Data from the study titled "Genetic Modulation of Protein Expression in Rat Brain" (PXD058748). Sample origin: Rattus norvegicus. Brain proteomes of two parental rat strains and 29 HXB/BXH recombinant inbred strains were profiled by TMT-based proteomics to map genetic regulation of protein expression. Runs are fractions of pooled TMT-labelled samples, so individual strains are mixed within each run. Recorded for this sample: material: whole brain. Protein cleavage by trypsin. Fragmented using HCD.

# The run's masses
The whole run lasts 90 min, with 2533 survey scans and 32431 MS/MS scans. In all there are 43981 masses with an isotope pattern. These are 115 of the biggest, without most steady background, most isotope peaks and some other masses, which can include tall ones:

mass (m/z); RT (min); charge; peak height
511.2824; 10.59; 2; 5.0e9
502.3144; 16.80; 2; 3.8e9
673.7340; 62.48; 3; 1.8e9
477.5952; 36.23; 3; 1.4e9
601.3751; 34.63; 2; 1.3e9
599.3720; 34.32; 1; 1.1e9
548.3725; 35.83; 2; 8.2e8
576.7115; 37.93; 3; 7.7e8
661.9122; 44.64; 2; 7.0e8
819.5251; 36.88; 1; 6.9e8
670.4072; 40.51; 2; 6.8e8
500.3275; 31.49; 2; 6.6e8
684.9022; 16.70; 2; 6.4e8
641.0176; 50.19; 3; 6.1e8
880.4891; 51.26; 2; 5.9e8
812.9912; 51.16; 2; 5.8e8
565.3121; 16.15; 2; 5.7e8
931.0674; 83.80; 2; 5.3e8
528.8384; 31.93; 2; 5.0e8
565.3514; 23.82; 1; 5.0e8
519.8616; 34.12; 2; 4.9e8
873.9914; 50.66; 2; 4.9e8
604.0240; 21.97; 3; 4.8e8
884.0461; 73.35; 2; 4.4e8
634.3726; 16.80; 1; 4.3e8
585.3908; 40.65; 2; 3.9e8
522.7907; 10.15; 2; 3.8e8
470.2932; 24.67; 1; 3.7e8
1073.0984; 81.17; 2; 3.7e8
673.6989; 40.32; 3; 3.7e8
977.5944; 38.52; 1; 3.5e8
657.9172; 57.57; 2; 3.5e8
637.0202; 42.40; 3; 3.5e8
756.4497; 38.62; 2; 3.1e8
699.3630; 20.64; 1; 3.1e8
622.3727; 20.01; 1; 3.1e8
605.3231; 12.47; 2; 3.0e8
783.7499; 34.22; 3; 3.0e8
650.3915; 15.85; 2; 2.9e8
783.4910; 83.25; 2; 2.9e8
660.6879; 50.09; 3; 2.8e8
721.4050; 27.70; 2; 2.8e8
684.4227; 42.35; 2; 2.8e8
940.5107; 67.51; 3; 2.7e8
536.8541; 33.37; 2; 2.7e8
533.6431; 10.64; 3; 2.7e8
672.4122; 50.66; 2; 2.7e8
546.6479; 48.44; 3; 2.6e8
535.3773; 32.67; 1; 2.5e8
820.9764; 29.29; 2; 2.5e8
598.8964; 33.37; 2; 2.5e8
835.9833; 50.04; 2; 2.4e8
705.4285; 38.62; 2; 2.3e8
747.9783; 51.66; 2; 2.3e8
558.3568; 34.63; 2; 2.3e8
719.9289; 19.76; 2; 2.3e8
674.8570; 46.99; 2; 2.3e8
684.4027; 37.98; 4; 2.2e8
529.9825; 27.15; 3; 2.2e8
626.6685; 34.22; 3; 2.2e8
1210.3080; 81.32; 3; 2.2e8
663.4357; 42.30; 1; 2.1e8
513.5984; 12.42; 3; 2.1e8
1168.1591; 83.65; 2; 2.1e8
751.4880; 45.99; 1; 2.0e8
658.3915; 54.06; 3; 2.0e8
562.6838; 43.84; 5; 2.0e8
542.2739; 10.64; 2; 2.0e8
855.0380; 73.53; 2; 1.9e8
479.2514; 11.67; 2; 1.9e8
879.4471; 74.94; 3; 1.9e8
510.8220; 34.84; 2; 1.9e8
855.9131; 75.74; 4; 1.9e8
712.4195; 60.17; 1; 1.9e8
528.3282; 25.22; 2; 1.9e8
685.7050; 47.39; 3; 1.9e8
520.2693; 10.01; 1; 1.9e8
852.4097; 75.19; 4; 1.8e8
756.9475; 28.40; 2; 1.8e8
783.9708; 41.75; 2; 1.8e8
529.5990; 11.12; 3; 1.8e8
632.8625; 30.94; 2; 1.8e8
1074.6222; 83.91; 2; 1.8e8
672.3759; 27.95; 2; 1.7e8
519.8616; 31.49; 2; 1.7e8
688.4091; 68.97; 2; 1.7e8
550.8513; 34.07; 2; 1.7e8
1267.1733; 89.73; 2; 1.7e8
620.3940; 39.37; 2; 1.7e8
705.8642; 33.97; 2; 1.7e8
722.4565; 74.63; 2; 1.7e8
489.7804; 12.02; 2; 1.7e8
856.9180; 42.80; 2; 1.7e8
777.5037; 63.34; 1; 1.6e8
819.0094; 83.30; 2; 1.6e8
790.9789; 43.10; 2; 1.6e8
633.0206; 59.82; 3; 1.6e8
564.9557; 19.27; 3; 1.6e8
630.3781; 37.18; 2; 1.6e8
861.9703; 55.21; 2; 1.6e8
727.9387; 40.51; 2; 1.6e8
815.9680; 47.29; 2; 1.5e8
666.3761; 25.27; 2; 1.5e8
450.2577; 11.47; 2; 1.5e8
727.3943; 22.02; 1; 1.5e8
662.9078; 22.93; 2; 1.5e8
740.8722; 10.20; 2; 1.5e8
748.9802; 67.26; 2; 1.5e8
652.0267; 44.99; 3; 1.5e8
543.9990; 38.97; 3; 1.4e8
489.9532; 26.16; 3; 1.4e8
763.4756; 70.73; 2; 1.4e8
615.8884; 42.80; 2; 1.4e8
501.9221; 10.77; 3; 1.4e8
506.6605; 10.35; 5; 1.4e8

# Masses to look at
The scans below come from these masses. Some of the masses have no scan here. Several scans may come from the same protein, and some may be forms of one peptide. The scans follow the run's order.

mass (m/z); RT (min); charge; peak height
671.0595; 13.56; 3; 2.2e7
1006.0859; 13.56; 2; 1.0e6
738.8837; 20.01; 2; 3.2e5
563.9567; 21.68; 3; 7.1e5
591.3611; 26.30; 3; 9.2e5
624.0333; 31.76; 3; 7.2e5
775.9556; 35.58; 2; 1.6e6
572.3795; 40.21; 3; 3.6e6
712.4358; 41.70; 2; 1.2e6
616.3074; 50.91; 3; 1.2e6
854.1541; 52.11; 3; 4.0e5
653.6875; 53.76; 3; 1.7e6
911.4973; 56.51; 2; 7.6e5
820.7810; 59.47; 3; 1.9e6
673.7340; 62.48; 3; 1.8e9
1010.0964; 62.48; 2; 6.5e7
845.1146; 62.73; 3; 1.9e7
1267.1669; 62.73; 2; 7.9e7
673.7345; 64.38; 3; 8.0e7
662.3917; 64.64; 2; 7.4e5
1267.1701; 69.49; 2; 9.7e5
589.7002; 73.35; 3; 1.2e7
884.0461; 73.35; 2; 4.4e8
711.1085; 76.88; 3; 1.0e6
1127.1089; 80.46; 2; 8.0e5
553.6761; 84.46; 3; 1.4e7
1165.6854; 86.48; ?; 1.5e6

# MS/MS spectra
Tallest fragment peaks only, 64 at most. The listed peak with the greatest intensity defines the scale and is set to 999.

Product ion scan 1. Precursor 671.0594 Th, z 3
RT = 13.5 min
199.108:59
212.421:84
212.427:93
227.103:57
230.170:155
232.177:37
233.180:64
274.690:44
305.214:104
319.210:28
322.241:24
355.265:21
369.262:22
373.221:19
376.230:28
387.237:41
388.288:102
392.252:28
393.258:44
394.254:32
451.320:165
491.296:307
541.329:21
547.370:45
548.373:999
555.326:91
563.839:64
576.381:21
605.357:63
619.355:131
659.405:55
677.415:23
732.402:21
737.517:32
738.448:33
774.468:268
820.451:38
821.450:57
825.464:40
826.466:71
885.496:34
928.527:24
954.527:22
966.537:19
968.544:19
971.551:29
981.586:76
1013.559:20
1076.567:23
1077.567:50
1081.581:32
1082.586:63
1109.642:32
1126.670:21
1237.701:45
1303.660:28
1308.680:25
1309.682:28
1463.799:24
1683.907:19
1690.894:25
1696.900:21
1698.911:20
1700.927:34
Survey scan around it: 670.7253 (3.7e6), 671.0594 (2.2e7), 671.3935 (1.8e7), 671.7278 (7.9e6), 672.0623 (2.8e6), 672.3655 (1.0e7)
Potential peptides:
#1 (+304.21)-K(+304.21)EDQQPEPK(+304.21) [high, 99%]
From: Small ArfGAP 1 (Smap1, A0ABK0L9X6)
Fragment matches:
451.320	y1
548.373	y2
274.690	y2(2+)
677.415	y3
774.468	y4
737.517	b1
369.262	b1(2+)
981.586	b3
491.296	b3(2+)
1109.642	b4
555.326	b4(2+)
1237.701	b5
619.355	b5(2+)
1463.799	b7
732.402	b7(2+)
659.405	y3-H2O
885.496	y5-NH3
1013.559	y6-NH3
199.108	internal-PE-CO
227.103	internal-PE
305.214	tag ion

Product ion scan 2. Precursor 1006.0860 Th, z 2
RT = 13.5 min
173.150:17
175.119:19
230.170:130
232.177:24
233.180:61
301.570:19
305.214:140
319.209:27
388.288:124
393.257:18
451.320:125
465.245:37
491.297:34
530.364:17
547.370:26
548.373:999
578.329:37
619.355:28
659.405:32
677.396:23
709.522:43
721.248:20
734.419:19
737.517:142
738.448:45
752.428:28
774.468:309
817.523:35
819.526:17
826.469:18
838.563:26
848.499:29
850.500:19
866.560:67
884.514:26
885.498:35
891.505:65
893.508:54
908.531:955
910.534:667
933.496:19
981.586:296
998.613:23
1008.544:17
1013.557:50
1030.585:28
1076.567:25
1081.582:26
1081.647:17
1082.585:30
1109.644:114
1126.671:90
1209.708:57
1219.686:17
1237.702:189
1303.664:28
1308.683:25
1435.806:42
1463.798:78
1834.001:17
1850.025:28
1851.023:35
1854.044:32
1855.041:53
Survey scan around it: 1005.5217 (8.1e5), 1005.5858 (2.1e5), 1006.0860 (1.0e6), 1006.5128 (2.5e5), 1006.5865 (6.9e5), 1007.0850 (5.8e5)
Same neutral mass as scan 1, in a different charge state and at about the same time. Recurring here: that scan's b3, b4, b5, b5(2+), b7, y1, y2 and y4.
Potential peptides:
#1 (+304.21)-K(+304.21)EDQQPEPK(+304.21) [high, 99%]
From: Small ArfGAP 1 (Smap1, A0ABK0L9X6)
Fragment matches:
451.320	y1
548.373	y2
774.468	y4
1030.585	y6
737.517	b1
866.560	b2
981.586	b3
1109.644	b4
1237.702	b5
619.355	b5(2+)
1463.798	b7
530.364	y2-H2O
659.405	y3-H2O
884.514	y5-H2O
885.498	y5-NH3
1013.557	y6-NH3
1219.686	b5-H2O
709.522	a1
838.563	a2
1081.647	a4
1209.708	a5
1435.806	a7
305.214	tag ion

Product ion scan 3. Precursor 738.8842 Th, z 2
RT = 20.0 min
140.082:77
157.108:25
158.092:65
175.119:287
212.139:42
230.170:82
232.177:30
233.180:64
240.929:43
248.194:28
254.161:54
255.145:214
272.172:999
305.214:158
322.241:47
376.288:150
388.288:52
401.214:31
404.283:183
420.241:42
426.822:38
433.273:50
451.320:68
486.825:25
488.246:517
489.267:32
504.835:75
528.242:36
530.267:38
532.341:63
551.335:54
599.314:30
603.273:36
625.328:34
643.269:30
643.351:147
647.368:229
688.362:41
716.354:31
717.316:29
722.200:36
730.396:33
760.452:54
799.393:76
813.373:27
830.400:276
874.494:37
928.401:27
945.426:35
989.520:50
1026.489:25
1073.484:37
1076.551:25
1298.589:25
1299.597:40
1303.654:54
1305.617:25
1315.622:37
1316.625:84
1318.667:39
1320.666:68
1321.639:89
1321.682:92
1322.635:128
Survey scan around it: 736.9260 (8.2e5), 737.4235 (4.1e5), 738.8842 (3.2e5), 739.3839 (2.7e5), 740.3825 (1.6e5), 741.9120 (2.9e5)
Potential peptides:
#1 (+304.21)-VQDINDSEPR [high, 99%]
From: Cadherin-22 (Cdh22, Q63315)
Fragment matches:
175.119	y1
272.172	y2
401.214	y3
488.246	y4
603.273	y5
717.316	y6
830.400	y7
945.426	y8
1073.484	y9
404.283	b1
532.341	b2
647.368	b3
760.452	b4
874.494	b5
989.520	b6
1076.551	b7
157.108	y1-H2O
158.092	y1-NH3
254.161	y2-H2O
255.145	y2-NH3
813.373	y7-NH3
928.401	y8-NH3
528.242	y9-H2O(2+)
376.288	a1
305.214	tag ion

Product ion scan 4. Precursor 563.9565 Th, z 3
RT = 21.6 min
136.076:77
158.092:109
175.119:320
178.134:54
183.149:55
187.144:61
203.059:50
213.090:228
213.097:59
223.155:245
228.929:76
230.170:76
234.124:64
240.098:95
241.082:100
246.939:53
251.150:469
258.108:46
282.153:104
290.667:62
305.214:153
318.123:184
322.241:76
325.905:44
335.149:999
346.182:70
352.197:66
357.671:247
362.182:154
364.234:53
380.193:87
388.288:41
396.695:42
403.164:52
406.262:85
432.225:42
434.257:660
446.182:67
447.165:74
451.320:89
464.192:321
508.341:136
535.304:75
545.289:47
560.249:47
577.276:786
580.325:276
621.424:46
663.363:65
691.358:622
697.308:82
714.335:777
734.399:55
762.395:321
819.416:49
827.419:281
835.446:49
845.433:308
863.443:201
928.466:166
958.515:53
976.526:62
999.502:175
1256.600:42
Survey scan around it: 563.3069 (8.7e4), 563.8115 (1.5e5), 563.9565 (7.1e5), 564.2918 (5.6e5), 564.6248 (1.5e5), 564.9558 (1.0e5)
Potential peptides:
#1 (+304.21)-EEQATLHLEC(+57.02)R [high, 99%]
From: Ectopic P-granules 5 autophagy tethering factor (Epg5, A0A0G2JZ84)
Fragment matches:
175.119	y1
335.149	y2
464.192	y3
577.276	y4
714.335	y5
357.671	y5(2+)
827.419	y6
928.466	y7
999.502	y8
1256.600	y10
434.257	b1
691.358	b3
762.395	b4
863.443	b5
976.526	b6
158.092	y1-NH3
318.123	y2-NH3
446.182	y3-H2O
447.165	y3-NH3
560.249	y4-NH3
697.308	y5-NH3
545.289	b2-H2O
845.433	b5-H2O
958.515	b6-H2O
406.262	a1
535.304	a2
663.363	a3
734.399	a4
835.446	a5
223.155	internal-LH-CO
240.098	internal-EQ-H2O
251.150	internal-LH
258.108	internal-EQ
352.197	internal-TLH
362.182	internal-HLE-H2O
364.234	internal-LHL
380.193	internal-HLE
403.164	internal-LEC(+57.02)
305.214	tag ion

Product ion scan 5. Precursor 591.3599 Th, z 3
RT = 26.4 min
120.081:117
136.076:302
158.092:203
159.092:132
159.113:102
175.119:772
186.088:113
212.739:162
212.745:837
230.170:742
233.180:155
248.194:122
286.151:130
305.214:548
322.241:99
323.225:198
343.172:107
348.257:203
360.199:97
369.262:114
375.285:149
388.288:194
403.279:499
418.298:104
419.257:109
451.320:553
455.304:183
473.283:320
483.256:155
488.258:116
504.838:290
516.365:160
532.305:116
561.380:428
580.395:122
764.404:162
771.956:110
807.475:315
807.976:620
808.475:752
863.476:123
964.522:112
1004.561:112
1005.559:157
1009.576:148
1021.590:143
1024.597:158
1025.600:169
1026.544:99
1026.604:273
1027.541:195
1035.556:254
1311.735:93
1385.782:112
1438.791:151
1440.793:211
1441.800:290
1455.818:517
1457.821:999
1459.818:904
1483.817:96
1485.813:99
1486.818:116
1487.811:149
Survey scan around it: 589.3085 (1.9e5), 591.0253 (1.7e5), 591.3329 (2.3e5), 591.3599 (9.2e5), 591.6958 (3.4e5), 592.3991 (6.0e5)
Potential peptides:
#1 (+304.21)-K(+304.21)ATVLYQGQR [high, 99%]
From: Beta-2-glycoprotein 1 (Apoh, P26644)
Fragment matches:
175.119	y1
360.199	y3
488.258	y4
764.404	y6
863.476	y7
964.522	y8
1035.556	y9
369.262	b1(2+)
455.304	b3(2+)
504.838	b4(2+)
561.380	b5(2+)
158.092	y1-NH3
286.151	y2-NH3
343.172	y3-NH3
136.076	imm(Y)
305.214	tag ion

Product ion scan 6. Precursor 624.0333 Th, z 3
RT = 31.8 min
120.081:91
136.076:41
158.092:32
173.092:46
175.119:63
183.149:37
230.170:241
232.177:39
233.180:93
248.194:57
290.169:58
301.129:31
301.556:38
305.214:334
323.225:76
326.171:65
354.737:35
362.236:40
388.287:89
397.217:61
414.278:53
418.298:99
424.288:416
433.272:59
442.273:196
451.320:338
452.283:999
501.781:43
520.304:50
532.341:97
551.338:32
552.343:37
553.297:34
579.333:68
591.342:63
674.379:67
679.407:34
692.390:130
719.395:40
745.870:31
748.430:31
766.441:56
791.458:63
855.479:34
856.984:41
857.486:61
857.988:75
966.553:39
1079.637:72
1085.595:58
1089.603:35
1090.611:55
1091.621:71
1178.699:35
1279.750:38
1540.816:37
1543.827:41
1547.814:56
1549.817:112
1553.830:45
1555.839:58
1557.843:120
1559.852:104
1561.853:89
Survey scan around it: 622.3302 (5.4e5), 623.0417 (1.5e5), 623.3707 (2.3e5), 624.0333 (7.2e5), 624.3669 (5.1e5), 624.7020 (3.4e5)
Potential peptides:
#1 (+304.21)-GASATVLEETRK(+304.21) [high, 99%]
From: E3 ubiquitin-protein ligase HERC2 (Herc2, A0A0G2JUC9)
Fragment matches:
451.320	y1
354.737	y3(2+)
966.553	y5
1079.637	y6
1178.699	y7
1279.750	y8
362.236	b1
433.272	b2
520.304	b3
591.342	b4
692.390	b5
791.458	b6
674.379	b5-H2O
305.214	tag ion

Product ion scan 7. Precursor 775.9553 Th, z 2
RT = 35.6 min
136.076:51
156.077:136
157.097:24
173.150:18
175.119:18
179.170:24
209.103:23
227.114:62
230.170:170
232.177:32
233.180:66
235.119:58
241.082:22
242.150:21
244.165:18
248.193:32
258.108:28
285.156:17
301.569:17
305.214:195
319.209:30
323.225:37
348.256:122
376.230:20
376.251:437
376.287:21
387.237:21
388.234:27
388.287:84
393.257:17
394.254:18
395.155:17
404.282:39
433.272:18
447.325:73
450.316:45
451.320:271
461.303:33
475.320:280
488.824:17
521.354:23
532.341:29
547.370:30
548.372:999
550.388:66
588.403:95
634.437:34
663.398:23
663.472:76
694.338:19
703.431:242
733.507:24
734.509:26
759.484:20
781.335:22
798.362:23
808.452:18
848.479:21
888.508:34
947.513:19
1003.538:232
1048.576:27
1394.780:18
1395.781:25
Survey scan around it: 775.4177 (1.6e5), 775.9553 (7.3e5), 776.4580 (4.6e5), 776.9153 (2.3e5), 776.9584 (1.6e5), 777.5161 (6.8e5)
Potential peptides:
#1 (+304.21)-AVLDANDPK(+304.21) [high, 98%]
From: Sterol-4-alpha-carboxylate 3-dehydrogenase, decarboxylating (Nsdhl, Q5PPL3)
Fragment matches:
451.320	y1
548.372	y2
663.398	y3
848.479	y5
376.251	b1
475.320	b2
588.403	b3
703.431	b4
888.508	b6
1003.538	b7
348.256	a1
447.325	a2
305.214	tag ion

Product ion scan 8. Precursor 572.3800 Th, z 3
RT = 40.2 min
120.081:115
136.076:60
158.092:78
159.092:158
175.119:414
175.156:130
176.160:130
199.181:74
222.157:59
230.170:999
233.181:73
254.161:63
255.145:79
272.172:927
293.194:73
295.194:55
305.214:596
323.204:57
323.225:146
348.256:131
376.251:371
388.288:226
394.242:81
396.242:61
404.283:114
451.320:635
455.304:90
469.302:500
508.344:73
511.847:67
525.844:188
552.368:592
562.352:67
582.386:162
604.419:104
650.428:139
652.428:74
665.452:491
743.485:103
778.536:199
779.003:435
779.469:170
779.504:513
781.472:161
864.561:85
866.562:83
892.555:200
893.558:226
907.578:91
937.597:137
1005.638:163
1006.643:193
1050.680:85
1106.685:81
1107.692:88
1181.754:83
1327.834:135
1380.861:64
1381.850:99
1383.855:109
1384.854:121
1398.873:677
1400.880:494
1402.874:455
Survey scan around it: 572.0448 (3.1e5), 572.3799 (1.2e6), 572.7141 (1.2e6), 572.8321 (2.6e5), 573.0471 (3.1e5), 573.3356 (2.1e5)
Potential peptides:
#1 (+304.21)-AK(+304.21)ELLTK(+304.21) [medium, 80%]
#2 (+304.21)-AK(+304.21)EILTK(+304.21) [very low, 20%]
Leucine and isoleucine cannot be told apart here.
From: Serine/threonine-protein phosphatase 2A catalytic subunit alpha isoform (Ppp2ca, P63331) (or a close relative)
Fragment matches (first sequence):
451.320	y1
552.368	y2
665.452	y3
778.536	y4
907.578	y5
376.251	b1
937.597	b3
469.302	b3(2+)
1050.680	b4
525.844	b4(2+)
582.386	b5(2+)
348.256	a1
305.214	tag ion

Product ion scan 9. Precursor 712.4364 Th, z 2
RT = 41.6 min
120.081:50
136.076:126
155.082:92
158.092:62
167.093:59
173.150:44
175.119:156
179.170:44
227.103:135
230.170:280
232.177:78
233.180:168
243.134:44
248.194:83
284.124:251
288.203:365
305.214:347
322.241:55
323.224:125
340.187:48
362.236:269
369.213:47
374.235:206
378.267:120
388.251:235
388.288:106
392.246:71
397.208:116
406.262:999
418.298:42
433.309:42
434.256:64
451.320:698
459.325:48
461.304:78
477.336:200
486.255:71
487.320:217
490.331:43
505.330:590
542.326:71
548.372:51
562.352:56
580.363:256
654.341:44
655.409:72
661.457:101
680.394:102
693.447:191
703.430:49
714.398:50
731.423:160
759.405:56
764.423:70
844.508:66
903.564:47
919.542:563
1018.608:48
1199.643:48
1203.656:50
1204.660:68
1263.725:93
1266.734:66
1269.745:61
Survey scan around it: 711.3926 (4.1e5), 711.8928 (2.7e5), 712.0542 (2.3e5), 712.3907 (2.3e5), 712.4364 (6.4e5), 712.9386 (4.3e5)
Potential peptides:
#1 (+304.21)-TVPEIEK(+304.21) [fairly high, 95%]
From: DNA 5'-3' helicase (Ercc2, A0A8I6AH26)
Fragment matches:
451.320	y1
580.363	y2
693.447	y3
919.542	y5
1018.608	y6
406.262	b1
505.330	b2
731.423	b4
844.508	b5
433.309	y1-H2O
562.352	y2-H2O
487.320	b2-H2O
378.267	a1
477.336	a2
703.430	prec-H2O(2+)
227.103	internal-PE
243.134	internal-EI
340.187	internal-PEI
305.214	tag ion

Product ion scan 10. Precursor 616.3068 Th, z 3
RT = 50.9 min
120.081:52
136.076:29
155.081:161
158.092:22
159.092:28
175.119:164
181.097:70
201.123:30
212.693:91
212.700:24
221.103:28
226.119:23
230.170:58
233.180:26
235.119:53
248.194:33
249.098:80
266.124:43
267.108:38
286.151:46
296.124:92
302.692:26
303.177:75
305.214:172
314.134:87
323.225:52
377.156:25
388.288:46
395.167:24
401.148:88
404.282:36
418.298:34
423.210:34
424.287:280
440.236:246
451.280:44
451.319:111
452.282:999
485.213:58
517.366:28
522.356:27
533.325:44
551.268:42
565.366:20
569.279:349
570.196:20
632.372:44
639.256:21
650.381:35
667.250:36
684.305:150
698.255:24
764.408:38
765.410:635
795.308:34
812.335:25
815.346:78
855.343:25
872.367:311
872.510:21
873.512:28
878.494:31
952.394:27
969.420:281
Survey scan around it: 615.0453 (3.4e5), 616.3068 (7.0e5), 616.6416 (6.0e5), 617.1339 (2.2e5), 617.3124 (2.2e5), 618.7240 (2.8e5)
Potential peptides:
#1 (+304.21)-FPTDLPGMDEHQR [high, 99%]
From: Potassium voltage-gated channel subfamily B member 2 (Kcnb2, Q63099)
Fragment matches:
175.119	y1
303.177	y2
440.236	y3
569.279	y4
684.305	y5
815.346	y6
872.367	y7
969.420	y8
485.213	y8(2+)
452.282	b1
650.381	b3
765.410	b4
878.494	b5
158.092	y1-NH3
286.151	y2-NH3
423.210	y3-NH3
551.268	y4-H2O
855.343	y7-NH3
952.394	y8-NH3
632.372	b3-H2O
424.287	a1
155.081	internal-PG
249.098	internal-EH-H2O
266.124	internal-HQ
267.108	internal-EH
296.124	internal-PTD-H2O
314.134	internal-PTD
377.156	internal-EHQ-H2O
395.167	internal-EHQ
401.148	internal-PGMD
667.250	internal-PGMDEH
120.081	imm(F)
305.214	tag ion

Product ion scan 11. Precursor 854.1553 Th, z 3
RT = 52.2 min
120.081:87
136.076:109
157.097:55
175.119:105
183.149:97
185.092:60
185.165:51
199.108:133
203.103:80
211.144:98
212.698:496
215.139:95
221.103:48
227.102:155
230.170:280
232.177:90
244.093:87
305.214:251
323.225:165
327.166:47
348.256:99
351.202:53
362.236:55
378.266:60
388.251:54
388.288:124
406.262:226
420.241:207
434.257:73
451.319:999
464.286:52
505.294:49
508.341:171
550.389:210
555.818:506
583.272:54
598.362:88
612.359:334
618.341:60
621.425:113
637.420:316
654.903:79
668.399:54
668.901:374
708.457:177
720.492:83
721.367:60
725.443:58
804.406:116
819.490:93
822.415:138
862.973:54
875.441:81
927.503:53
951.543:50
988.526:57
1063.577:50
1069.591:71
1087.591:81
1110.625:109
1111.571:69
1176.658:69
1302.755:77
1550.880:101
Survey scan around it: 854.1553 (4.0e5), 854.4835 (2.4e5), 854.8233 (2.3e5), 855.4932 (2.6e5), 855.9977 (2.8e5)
Potential peptides:
#1 (+304.21)-DK(+304.21)EEILIC(+57.02)DQASVK(+304.21) [high, 99%]
From: Ubiquilin-4 (Ubqln4, D4A3P1)
Fragment matches:
451.319	y1
550.389	y2
637.420	y3
708.457	y4
951.543	y6
1111.571	y7
420.241	b1
1110.625	b4
555.818	b4(2+)
612.359	b5(2+)
668.901	b6(2+)
725.443	b7(2+)
862.973	b9(2+)
819.490	y5-NH3
244.093	internal-DQ
305.214	tag ion

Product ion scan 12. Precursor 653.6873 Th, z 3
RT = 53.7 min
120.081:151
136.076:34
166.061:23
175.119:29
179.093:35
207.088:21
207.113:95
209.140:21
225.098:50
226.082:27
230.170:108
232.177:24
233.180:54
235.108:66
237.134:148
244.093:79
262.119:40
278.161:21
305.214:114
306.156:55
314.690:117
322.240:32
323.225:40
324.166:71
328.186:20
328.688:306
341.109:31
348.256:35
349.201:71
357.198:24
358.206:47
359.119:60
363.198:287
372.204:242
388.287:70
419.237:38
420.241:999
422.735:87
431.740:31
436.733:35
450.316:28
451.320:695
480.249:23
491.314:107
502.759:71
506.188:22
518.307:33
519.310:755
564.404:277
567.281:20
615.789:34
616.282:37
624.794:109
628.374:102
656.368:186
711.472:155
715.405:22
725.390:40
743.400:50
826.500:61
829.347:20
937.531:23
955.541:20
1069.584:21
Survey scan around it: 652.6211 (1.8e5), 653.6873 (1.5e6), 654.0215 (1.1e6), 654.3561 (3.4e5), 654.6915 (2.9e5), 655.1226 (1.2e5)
Potential peptides:
#1 (+304.21)-DVHSFNEDFLK(+304.21) [high, 99%]
From: RCG36843 (Naa16, A6HTY9)
Fragment matches:
451.320	y1
564.404	y2
711.472	y3
826.500	y4
955.541	y5
1069.584	y6
420.241	b1
519.310	b2
656.368	b3
328.688	b3(2+)
743.400	b4
372.204	b4(2+)
502.759	b6(2+)
567.281	b7(2+)
624.794	b8(2+)
937.531	y5-H2O
725.390	b4-H2O
363.198	b4-H2O(2+)
436.733	b5-H2O(2+)
615.789	b8-H2O(2+)
616.282	b8-NH3(2+)
491.314	a2
628.374	a3
715.405	a4
207.088	internal-HS-H2O
207.113	internal-SF-CO
209.140	internal-VH-CO
225.098	internal-HS
226.082	internal-NE-H2O
235.108	internal-SF
237.134	internal-VH
244.093	internal-NE
262.119	internal-FN
306.156	internal-VHS-H2O
324.166	internal-VHS
341.109	internal-NED-H2O
359.119	internal-NED
506.188	internal-FNED
120.081	imm(F)
305.214	tag ion

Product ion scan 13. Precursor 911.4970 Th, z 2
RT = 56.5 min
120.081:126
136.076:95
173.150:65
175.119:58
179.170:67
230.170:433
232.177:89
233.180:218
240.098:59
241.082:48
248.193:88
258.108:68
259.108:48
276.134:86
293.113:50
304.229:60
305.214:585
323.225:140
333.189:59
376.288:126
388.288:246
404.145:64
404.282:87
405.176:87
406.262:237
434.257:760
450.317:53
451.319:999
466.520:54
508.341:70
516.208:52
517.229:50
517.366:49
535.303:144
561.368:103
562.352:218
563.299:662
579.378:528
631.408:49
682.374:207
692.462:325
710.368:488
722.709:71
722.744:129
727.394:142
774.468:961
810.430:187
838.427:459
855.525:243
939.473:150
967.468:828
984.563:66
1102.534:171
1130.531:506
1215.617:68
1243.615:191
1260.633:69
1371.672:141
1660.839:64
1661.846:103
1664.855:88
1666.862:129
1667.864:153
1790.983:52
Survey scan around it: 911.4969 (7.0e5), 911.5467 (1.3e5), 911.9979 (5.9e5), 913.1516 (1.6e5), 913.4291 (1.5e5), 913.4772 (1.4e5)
Potential peptides:
#1 (+304.21)-EEFQEYLQK(+304.21) [high, 99%]
From: Sorting nexin 14 (Snx14, A0A8I6AT69)
Fragment matches:
451.319	y1
579.378	y2
692.462	y3
855.525	y4
984.563	y5
434.257	b1
563.299	b2
710.368	b3
838.427	b4
967.468	b5
1130.531	b6
1243.615	b7
1371.672	b8
561.368	y2-H2O
562.352	y2-NH3
406.262	a1
535.303	a2
682.374	a3
810.430	a4
939.473	a5
1102.534	a6
1215.617	a7
240.098	internal-QE-H2O
258.108	internal-QE
276.134	internal-FQ
293.113	internal-EY
405.176	internal-EFQ
120.081	imm(F)
136.076	imm(Y)
305.214	tag ion

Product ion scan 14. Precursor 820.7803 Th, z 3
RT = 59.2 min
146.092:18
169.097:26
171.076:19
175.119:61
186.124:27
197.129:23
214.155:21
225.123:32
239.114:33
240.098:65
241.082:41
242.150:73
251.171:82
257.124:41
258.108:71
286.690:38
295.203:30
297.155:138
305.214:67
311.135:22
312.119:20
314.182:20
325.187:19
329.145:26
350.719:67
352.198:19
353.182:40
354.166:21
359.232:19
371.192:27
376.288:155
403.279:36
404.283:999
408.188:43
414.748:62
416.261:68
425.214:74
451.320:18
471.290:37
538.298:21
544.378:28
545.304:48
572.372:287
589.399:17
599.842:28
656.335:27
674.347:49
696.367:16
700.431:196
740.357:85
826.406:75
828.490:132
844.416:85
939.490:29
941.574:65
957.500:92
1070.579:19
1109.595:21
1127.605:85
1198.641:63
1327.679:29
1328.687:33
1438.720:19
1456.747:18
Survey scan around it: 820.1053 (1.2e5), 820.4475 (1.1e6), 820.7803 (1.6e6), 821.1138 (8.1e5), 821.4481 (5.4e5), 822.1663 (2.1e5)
Potential peptides:
#1 (+304.21)-VPAQQLQEAGILSM(+15.99)EELQR [fairly high, 90%]
From: Plectin (Plec, P30427)
Fragment matches:
175.119	y1
416.261	y3
545.304	y4
674.347	y5
404.283	b1
572.372	b3
700.431	b4
828.490	b5
941.574	b6
656.335	y5-H2O
844.416	y7-CH4SO
957.500	y8-CH4SO
1070.579	y9-CH4SO
1127.605	y10-CH4SO
1198.641	y11-CH4SO
1327.679	y12-CH4SO
376.288	a1
544.378	a3
169.097	internal-PA
214.155	internal-QL-CO
240.098	internal-QE-H2O
242.150	internal-QL
257.124	internal-QQ
258.108	internal-QE
297.155	internal-PAQ
311.135	internal-QEA-H2O
329.145	internal-QEA
353.182	internal-LQE-H2O
371.192	internal-LQE
425.214	internal-PAQQ
538.298	internal-PAQQL
305.214	tag ion
1328.687	y12-CH4SO iso1

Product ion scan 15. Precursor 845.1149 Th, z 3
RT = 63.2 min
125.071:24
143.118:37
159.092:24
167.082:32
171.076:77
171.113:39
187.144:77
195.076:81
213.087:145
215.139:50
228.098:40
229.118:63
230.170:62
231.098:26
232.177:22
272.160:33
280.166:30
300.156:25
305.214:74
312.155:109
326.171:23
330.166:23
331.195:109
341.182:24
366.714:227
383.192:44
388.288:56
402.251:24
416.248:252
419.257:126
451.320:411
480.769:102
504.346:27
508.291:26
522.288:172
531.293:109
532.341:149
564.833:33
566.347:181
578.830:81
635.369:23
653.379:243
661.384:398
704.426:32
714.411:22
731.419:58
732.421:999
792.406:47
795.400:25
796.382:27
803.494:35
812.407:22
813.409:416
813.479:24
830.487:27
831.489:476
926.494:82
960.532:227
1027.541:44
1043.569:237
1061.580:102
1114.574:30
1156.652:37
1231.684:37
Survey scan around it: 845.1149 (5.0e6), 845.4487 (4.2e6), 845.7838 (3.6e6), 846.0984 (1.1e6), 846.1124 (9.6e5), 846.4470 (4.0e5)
Potential peptides:
#1 (+304.21)-NLEAVETLGSTSTIC(+57.02)SDK(+304.21) [high, 99%]
From: Sodium/potassium-transporting ATPase subunit alpha-3 (Atp1a3, P06687) (or a close relative)
Fragment matches:
451.320	y1
566.347	y2
653.379	y3
813.409	y4
926.494	y5
1027.541	y6
1114.574	y7
419.257	b1
532.341	b2
661.384	b3
732.421	b4
831.489	b5
960.532	b6
1061.580	b7
1231.684	b9
635.369	y3-H2O
795.400	y4-H2O
796.382	y4-NH3
714.411	b4-H2O
813.479	b5-H2O
1043.569	b7-H2O
1156.652	b8-H2O
504.346	a2
704.426	a4
803.494	a5
143.118	internal-AV-CO
171.113	internal-AV
187.144	internal-TL-CO
213.087	internal-ET-H2O
215.139	internal-TL
229.118	internal-VE
231.098	internal-ET
272.160	internal-TLG
300.156	internal-EAV
312.155	internal-VET-H2O
330.166	internal-VET
305.214	tag ion

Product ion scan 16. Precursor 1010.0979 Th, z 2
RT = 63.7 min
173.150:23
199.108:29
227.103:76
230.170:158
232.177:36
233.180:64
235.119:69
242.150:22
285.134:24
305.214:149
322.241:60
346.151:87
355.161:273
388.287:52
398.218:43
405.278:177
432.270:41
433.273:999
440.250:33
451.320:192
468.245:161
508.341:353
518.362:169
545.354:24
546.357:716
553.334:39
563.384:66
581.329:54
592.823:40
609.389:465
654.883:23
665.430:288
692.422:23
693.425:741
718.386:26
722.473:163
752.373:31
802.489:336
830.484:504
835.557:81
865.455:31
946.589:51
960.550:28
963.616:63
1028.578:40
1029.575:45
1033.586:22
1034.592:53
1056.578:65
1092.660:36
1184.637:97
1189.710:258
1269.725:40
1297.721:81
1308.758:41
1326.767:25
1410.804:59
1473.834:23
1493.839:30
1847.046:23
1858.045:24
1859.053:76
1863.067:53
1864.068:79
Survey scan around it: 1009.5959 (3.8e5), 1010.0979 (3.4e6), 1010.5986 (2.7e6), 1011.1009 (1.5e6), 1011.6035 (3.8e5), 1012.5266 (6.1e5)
Potential peptides:
#1 (+304.21)-QLFHPEQLITGK(+304.21) [high, 99%]
From: Tubulin alpha-1A chain (Tuba1a, P68370) (or a close relative)
Fragment matches:
451.320	y1
508.341	y2
609.389	y3
722.473	y4
835.557	y5
963.616	y6
1092.660	y7
1189.710	y8
1326.767	y9
1473.834	y10
433.273	b1
546.357	b2
693.425	b3
830.484	b4
1056.578	b6
1184.637	b7
592.823	b7(2+)
1297.721	b8
1410.804	b9
946.589	y6-NH3
1308.758	y9-H2O
654.883	y9-H2O(2+)
1493.839	b10-H2O
405.278	a1
518.362	a2
665.430	a3
802.489	a4
1028.578	a6
1269.725	a8
199.108	internal-PE-CO
227.103	internal-PE
235.119	internal-HP
242.150	internal-QL
285.134	internal-FH
355.161	internal-PEQ
398.218	internal-LFH
468.245	internal-PEQL
581.329	internal-PEQLI
305.214	tag ion
1029.575	a6 iso1

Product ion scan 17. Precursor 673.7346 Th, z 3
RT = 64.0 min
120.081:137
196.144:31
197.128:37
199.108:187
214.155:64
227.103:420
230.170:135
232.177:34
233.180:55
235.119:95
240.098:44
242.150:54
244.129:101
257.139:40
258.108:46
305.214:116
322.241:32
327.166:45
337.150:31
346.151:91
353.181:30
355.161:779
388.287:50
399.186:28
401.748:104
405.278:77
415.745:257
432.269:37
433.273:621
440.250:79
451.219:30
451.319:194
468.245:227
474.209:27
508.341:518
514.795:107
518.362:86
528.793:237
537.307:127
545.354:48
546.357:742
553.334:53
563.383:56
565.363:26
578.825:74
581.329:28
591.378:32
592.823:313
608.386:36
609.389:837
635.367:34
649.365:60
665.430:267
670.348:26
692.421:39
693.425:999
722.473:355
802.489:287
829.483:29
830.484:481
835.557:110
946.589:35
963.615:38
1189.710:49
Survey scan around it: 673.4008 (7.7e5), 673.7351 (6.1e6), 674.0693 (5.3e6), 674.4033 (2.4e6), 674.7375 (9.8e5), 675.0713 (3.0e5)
Same neutral mass as scan 16, in a different charge state and at about the same time. Shared peaks include scan 16's b7(2+), y1, y2, y3, y4, y5, y6 and y8.
Potential peptides:
#1 (+304.21)-QLFHPEQLITGK(+304.21) [high, 99%]
From: Tubulin alpha-1A chain (Tuba1a, P68370) (or a close relative)
Fragment matches:
451.319	y1
508.341	y2
609.389	y3
722.473	y4
835.557	y5
963.615	y6
1189.710	y8
433.273	b1
546.357	b2
693.425	b3
830.484	b4
415.745	b4(2+)
528.793	b6(2+)
592.823	b7(2+)
649.365	b8(2+)
591.378	y3-H2O
946.589	y6-NH3
405.278	a1
518.362	a2
665.430	a3
802.489	a4
199.108	internal-PE-CO
214.155	internal-QL-CO
227.103	internal-PE
235.119	internal-HP
240.098	internal-EQ-H2O
242.150	internal-QL
258.108	internal-EQ
337.150	internal-PEQ-H2O
355.161	internal-PEQ
468.245	internal-PEQL
581.329	internal-PEQLI
120.081	imm(F)
305.214	tag ion

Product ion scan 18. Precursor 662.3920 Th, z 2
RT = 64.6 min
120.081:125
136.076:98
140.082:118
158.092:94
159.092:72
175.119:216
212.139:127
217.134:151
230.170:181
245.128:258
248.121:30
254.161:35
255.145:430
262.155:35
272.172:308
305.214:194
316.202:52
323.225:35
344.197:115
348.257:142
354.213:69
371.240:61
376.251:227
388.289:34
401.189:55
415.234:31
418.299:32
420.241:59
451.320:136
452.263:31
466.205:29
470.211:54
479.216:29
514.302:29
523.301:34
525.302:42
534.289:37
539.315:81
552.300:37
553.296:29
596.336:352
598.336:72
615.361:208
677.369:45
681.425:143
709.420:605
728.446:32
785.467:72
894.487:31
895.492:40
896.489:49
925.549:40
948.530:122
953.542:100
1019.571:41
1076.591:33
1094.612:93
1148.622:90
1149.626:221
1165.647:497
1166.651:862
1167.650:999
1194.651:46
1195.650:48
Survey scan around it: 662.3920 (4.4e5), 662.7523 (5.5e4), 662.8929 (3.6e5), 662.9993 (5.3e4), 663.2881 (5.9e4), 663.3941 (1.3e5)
Potential peptides:
#1 (+304.21)-AYGLPFVPR [high, 99%]
From: Apical junction component 1 homolog (Ajm1, D3ZTF0)
Fragment matches:
175.119	y1
272.172	y2
371.240	y3
615.361	y5
728.446	y6
785.467	y7
948.530	y8
376.251	b1
539.315	b2
596.336	b3
709.420	b4
953.542	b6
158.092	y1-NH3
254.161	y2-H2O
255.145	y2-NH3
354.213	y3-NH3
598.336	y5-NH3
348.257	a1
681.425	a4
925.549	a6
344.197	internal-PFV
415.234	internal-GLPF
120.081	imm(F)
136.076	imm(Y)
305.214	tag ion

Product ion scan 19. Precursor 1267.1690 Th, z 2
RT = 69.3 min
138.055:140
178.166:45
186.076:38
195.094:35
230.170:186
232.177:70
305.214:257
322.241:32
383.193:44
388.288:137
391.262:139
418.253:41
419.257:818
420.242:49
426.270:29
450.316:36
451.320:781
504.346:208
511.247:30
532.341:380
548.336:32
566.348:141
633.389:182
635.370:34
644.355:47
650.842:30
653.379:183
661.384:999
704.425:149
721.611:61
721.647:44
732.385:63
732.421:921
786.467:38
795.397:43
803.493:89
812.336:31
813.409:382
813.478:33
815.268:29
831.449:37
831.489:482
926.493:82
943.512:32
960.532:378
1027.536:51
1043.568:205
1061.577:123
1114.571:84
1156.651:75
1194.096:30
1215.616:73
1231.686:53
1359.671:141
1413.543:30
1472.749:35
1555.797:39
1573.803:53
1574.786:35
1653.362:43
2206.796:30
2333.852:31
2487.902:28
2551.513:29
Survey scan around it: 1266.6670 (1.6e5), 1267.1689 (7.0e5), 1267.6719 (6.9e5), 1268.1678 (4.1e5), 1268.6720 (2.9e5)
The same neutral mass as scan 15, in a different charge state, but 6 min later. The peaks in common include scan 15's b9, y1, y2, y3, y4, y5, y6 and y7.
Potential peptides:
#1 (+304.21)-NLEAVETLGSTSTIC(+57.02)SDK(+304.21) [high, 99%]
From: Sodium/potassium-transporting ATPase subunit alpha-3 (Atp1a3, P06687) (or a close relative)
Fragment matches:
451.320	y1
566.348	y2
653.379	y3
813.409	y4
926.493	y5
1027.536	y6
1114.571	y7
1215.616	y8
1359.671	y10
1472.749	y11
1573.803	y12
419.257	b1
532.341	b2
661.384	b3
732.421	b4
831.489	b5
960.532	b6
1061.577	b7
1231.686	b9
548.336	y2-H2O
635.370	y3-H2O
795.397	y4-H2O
1555.797	y12-H2O
644.355	b3-NH3
813.478	b5-H2O
943.512	b6-NH3
1043.568	b7-H2O
1156.651	b8-H2O
391.262	a1
504.346	a2
633.389	a3
704.425	a4
803.493	a5
305.214	tag ion

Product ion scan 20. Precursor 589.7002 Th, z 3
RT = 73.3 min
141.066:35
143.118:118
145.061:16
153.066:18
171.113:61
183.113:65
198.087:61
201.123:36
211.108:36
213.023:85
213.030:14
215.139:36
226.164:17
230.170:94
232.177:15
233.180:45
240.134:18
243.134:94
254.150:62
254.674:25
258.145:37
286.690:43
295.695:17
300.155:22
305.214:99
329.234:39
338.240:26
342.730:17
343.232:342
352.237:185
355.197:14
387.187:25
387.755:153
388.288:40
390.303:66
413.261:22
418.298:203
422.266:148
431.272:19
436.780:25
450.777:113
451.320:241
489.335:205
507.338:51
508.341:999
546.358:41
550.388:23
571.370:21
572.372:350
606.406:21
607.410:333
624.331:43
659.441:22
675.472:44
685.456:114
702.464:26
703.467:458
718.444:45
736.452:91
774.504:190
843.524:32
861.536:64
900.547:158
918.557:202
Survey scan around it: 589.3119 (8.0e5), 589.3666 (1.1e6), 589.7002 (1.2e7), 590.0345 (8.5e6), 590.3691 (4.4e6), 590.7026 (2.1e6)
Potential peptides:
#1 (+304.21)-IATLASGLEVGK(+304.21) [high, 99%]
From: Sodium/potassium-transporting ATPase subunit alpha-3 (Atp1a3, P06687)
Fragment matches:
451.320	y1
226.164	y1(2+)
508.341	y2
254.674	y2(2+)
607.410	y3
736.452	y4
418.298	b1
489.335	b2
703.467	b4
774.504	b5
861.536	b6
918.557	b7
295.695	y3-NH3(2+)
718.444	y4-H2O
572.372	b3-H2O
685.456	b4-H2O
843.524	b6-H2O
900.547	b7-H2O
390.303	a1
675.472	a4
143.118	internal-GL-CO
145.061	internal-SG
171.113	internal-GL
215.139	internal-TL
240.134	internal-SGL-H2O
243.134	internal-LE
258.145	internal-SGL
300.155	internal-GLE
387.187	internal-SGLE
305.214	tag ion

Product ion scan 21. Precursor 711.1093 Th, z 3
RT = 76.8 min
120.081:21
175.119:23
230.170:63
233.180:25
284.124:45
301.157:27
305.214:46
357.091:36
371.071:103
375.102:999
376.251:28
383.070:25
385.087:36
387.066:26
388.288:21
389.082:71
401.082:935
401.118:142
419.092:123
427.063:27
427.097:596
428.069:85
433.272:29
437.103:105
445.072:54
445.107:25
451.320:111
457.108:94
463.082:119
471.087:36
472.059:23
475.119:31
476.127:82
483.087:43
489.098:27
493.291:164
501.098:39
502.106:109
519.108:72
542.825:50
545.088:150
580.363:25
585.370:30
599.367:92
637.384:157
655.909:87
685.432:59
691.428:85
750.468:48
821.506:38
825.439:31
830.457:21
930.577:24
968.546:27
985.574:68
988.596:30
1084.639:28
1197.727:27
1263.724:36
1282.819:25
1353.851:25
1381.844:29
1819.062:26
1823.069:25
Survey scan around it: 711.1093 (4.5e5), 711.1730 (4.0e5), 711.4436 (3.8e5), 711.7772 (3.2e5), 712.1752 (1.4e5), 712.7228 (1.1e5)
Potential peptides:
#1 (+304.21)-AGLRPADVILAIGEK(+304.21) [high, 99%]
From: Serine protease HTRA2, mitochondrial (Htra2, F7FLZ6)
Fragment matches:
451.320	y1
580.363	y2
637.384	y3
750.468	y4
821.506	y5
376.251	b1
433.272	b2
985.574	b7
493.291	b7(2+)
1084.639	b8
542.825	b8(2+)
1197.727	b9
599.367	b9(2+)
655.909	b10(2+)
1381.844	b11
691.428	b11(2+)
685.432	b4-NH3
968.546	b7-NH3
1353.851	a11
305.214	tag ion

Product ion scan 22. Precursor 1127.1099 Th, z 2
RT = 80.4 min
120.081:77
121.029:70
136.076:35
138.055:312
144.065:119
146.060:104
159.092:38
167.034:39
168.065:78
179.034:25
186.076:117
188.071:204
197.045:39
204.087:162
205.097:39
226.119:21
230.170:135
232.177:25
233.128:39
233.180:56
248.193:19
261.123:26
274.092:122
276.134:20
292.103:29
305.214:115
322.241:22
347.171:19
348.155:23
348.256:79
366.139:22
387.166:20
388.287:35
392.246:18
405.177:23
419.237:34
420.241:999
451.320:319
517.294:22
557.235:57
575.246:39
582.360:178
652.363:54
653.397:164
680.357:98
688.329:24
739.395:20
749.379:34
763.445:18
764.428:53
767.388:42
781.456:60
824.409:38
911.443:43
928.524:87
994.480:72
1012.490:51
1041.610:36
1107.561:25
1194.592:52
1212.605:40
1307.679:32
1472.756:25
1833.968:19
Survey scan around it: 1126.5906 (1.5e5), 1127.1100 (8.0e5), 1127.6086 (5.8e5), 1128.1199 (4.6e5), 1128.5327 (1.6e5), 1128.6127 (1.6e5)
Potential peptides:
#1 (+304.21)-DPYSGSTISLFQAMK(+304.21) [high, 99%]
From: Plectin (Plec, P30427)
Fragment matches:
451.320	y1
582.360	y2
653.397	y3
781.456	y4
928.524	y5
1041.610	y6
1833.968	y14
420.241	b1
517.294	b2
680.357	b3
767.388	b4
824.409	b5
911.443	b6
1012.490	b7
1212.605	b9
1472.756	b11
763.445	y4-H2O
764.428	y4-NH3
749.379	b4-H2O
994.480	b7-H2O
1107.561	b8-H2O
1194.592	b9-H2O
1307.679	b10-H2O
392.246	a1
652.363	a3
739.395	a4
233.128	internal-PY-CO
261.123	internal-PY
276.134	internal-FQ
347.171	internal-FQA
348.155	internal-PYS
405.177	internal-PYSG
120.081	imm(F)
136.076	imm(Y)
305.214	tag ion

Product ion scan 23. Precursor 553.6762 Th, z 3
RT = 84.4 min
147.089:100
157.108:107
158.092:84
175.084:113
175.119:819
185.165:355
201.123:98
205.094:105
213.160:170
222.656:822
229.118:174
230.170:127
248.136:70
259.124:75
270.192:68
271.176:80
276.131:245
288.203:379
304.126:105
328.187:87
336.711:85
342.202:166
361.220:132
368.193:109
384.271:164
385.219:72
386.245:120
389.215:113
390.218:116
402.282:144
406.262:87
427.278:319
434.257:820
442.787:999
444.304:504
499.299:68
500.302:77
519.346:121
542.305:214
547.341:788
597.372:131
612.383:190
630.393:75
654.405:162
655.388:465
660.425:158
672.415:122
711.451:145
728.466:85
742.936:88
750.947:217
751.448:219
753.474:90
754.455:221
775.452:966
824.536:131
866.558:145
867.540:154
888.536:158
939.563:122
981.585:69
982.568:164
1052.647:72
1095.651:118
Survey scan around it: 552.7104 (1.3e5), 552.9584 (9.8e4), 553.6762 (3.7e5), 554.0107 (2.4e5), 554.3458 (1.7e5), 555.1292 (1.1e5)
Potential peptides:
#1 (+304.21)-EIIDLVLDRIR [high, 99%]
From: Tubulin alpha-1A chain (Tuba1a, P68370) (or a close relative)
Fragment matches:
175.119	y1
288.203	y2
444.304	y3
222.656	y3(2+)
672.415	y5
336.711	y5(2+)
386.245	y6(2+)
442.787	y7(2+)
500.302	y8(2+)
434.257	b1
547.341	b2
660.425	b3
775.452	b4
888.536	b5
157.108	y1-H2O
158.092	y1-NH3
270.192	y2-H2O
271.176	y2-NH3
427.278	y3-NH3
542.305	y4-NH3
654.405	y5-H2O
655.388	y5-NH3
753.474	y6-H2O
754.455	y6-NH3
866.558	y7-H2O
867.540	y7-NH3
981.585	y8-H2O
982.568	y8-NH3
1095.651	y9-NH3
406.262	a1
519.346	a2
185.165	internal-LV-CO
201.123	internal-ID-CO
213.160	internal-LV
229.118	internal-ID
328.187	internal-DLV
342.202	internal-IID
385.219	internal-LDR

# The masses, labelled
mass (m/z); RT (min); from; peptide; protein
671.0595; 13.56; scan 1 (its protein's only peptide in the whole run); (+304.21)-K(+304.21)EDQQPEPK(+304.21); Smap1 (rests on one peptide)
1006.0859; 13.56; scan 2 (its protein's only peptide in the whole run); (+304.21)-K(+304.21)EDQQPEPK(+304.21); Smap1 (rests on one peptide)
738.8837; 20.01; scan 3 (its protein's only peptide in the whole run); (+304.21)-VQDINDSEPR; Cdh22 (rests on one peptide)
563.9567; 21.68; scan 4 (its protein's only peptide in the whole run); (+304.21)-EEQATLHLEC(+57.02)R; Epg5 (rests on one peptide)
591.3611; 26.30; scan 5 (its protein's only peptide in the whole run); (+304.21)-K(+304.21)ATVLYQGQR; Apoh (rests on one peptide)
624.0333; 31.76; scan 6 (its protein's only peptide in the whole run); (+304.21)-GASATVLEETRK(+304.21); Herc2 (rests on one peptide)
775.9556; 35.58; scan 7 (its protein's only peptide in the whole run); (+304.21)-AVLDANDPK(+304.21); Nsdhl (rests on one peptide)
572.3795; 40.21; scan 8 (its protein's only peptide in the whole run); (+304.21)-AK(+304.21)ELLTK(+304.21) (I or L uncertain); Ppp2ca (or a close relative) (rests on one peptide)
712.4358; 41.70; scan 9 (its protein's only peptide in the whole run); (+304.21)-TVPEIEK(+304.21); Ercc2 (rests on one peptide)
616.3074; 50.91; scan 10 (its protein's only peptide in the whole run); (+304.21)-FPTDLPGMDEHQR; Kcnb2 (rests on one peptide)
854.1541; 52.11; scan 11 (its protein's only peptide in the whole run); (+304.21)-DK(+304.21)EEILIC(+57.02)DQASVK(+304.21); Ubqln4 (rests on one peptide)
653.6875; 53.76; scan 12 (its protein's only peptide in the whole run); (+304.21)-DVHSFNEDFLK(+304.21); Naa16 (rests on one peptide)
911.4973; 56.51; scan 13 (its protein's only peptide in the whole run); (+304.21)-EEFQEYLQK(+304.21); Snx14 (rests on one peptide)
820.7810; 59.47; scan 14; (+304.21)-VPAQQLQEAGILSM(+15.99)EELQR; Plec
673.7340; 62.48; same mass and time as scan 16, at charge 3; (+304.21)-QLFHPEQLITGK(+304.21); Tuba1a (or a close relative)
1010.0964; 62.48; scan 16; (+304.21)-QLFHPEQLITGK(+304.21); Tuba1a (or a close relative)
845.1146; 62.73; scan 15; (+304.21)-NLEAVETLGSTSTIC(+57.02)SDK(+304.21); Atp1a3 (or a close relative)
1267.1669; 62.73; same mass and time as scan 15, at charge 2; (+304.21)-NLEAVETLGSTSTIC(+57.02)SDK(+304.21); Atp1a3 (or a close relative)
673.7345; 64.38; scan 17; (+304.21)-QLFHPEQLITGK(+304.21); Tuba1a (or a close relative)
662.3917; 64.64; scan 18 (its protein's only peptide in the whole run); (+304.21)-AYGLPFVPR; Ajm1 (rests on one peptide)
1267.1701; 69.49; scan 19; (+304.21)-NLEAVETLGSTSTIC(+57.02)SDK(+304.21); Atp1a3 (or a close relative)
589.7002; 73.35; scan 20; (+304.21)-IATLASGLEVGK(+304.21); Atp1a3
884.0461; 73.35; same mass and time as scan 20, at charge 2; (+304.21)-IATLASGLEVGK(+304.21); Atp1a3
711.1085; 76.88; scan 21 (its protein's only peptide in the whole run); (+304.21)-AGLRPADVILAIGEK(+304.21); Htra2 (rests on one peptide)
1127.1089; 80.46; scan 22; (+304.21)-DPYSGSTISLFQAMK(+304.21); Plec
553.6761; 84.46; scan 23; (+304.21)-EIIDLVLDRIR; Tuba1a (or a close relative)
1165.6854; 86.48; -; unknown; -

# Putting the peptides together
- Scans 14 and 22: 2 peptides of Plectin (Plec, P30427). These scans cover residues 2793-2811 and 3578-3592 of its 4687 residues.
- Scans 15, 19 and 20: 2 peptides of Sodium/potassium-transporting ATPase subunit alpha-3 (Atp1a3, P06687). These scans cover residues 260-271 and 350-367 of its 1013 residues. 1 of the peptides could also come from a close relative.
- Scans 16, 17 and 23: 2 peptides of Tubulin alpha-1A chain (Tuba1a, P68370). These scans cover residues 85-96 and 113-123 of its 451 residues. Each could also come from a close relative.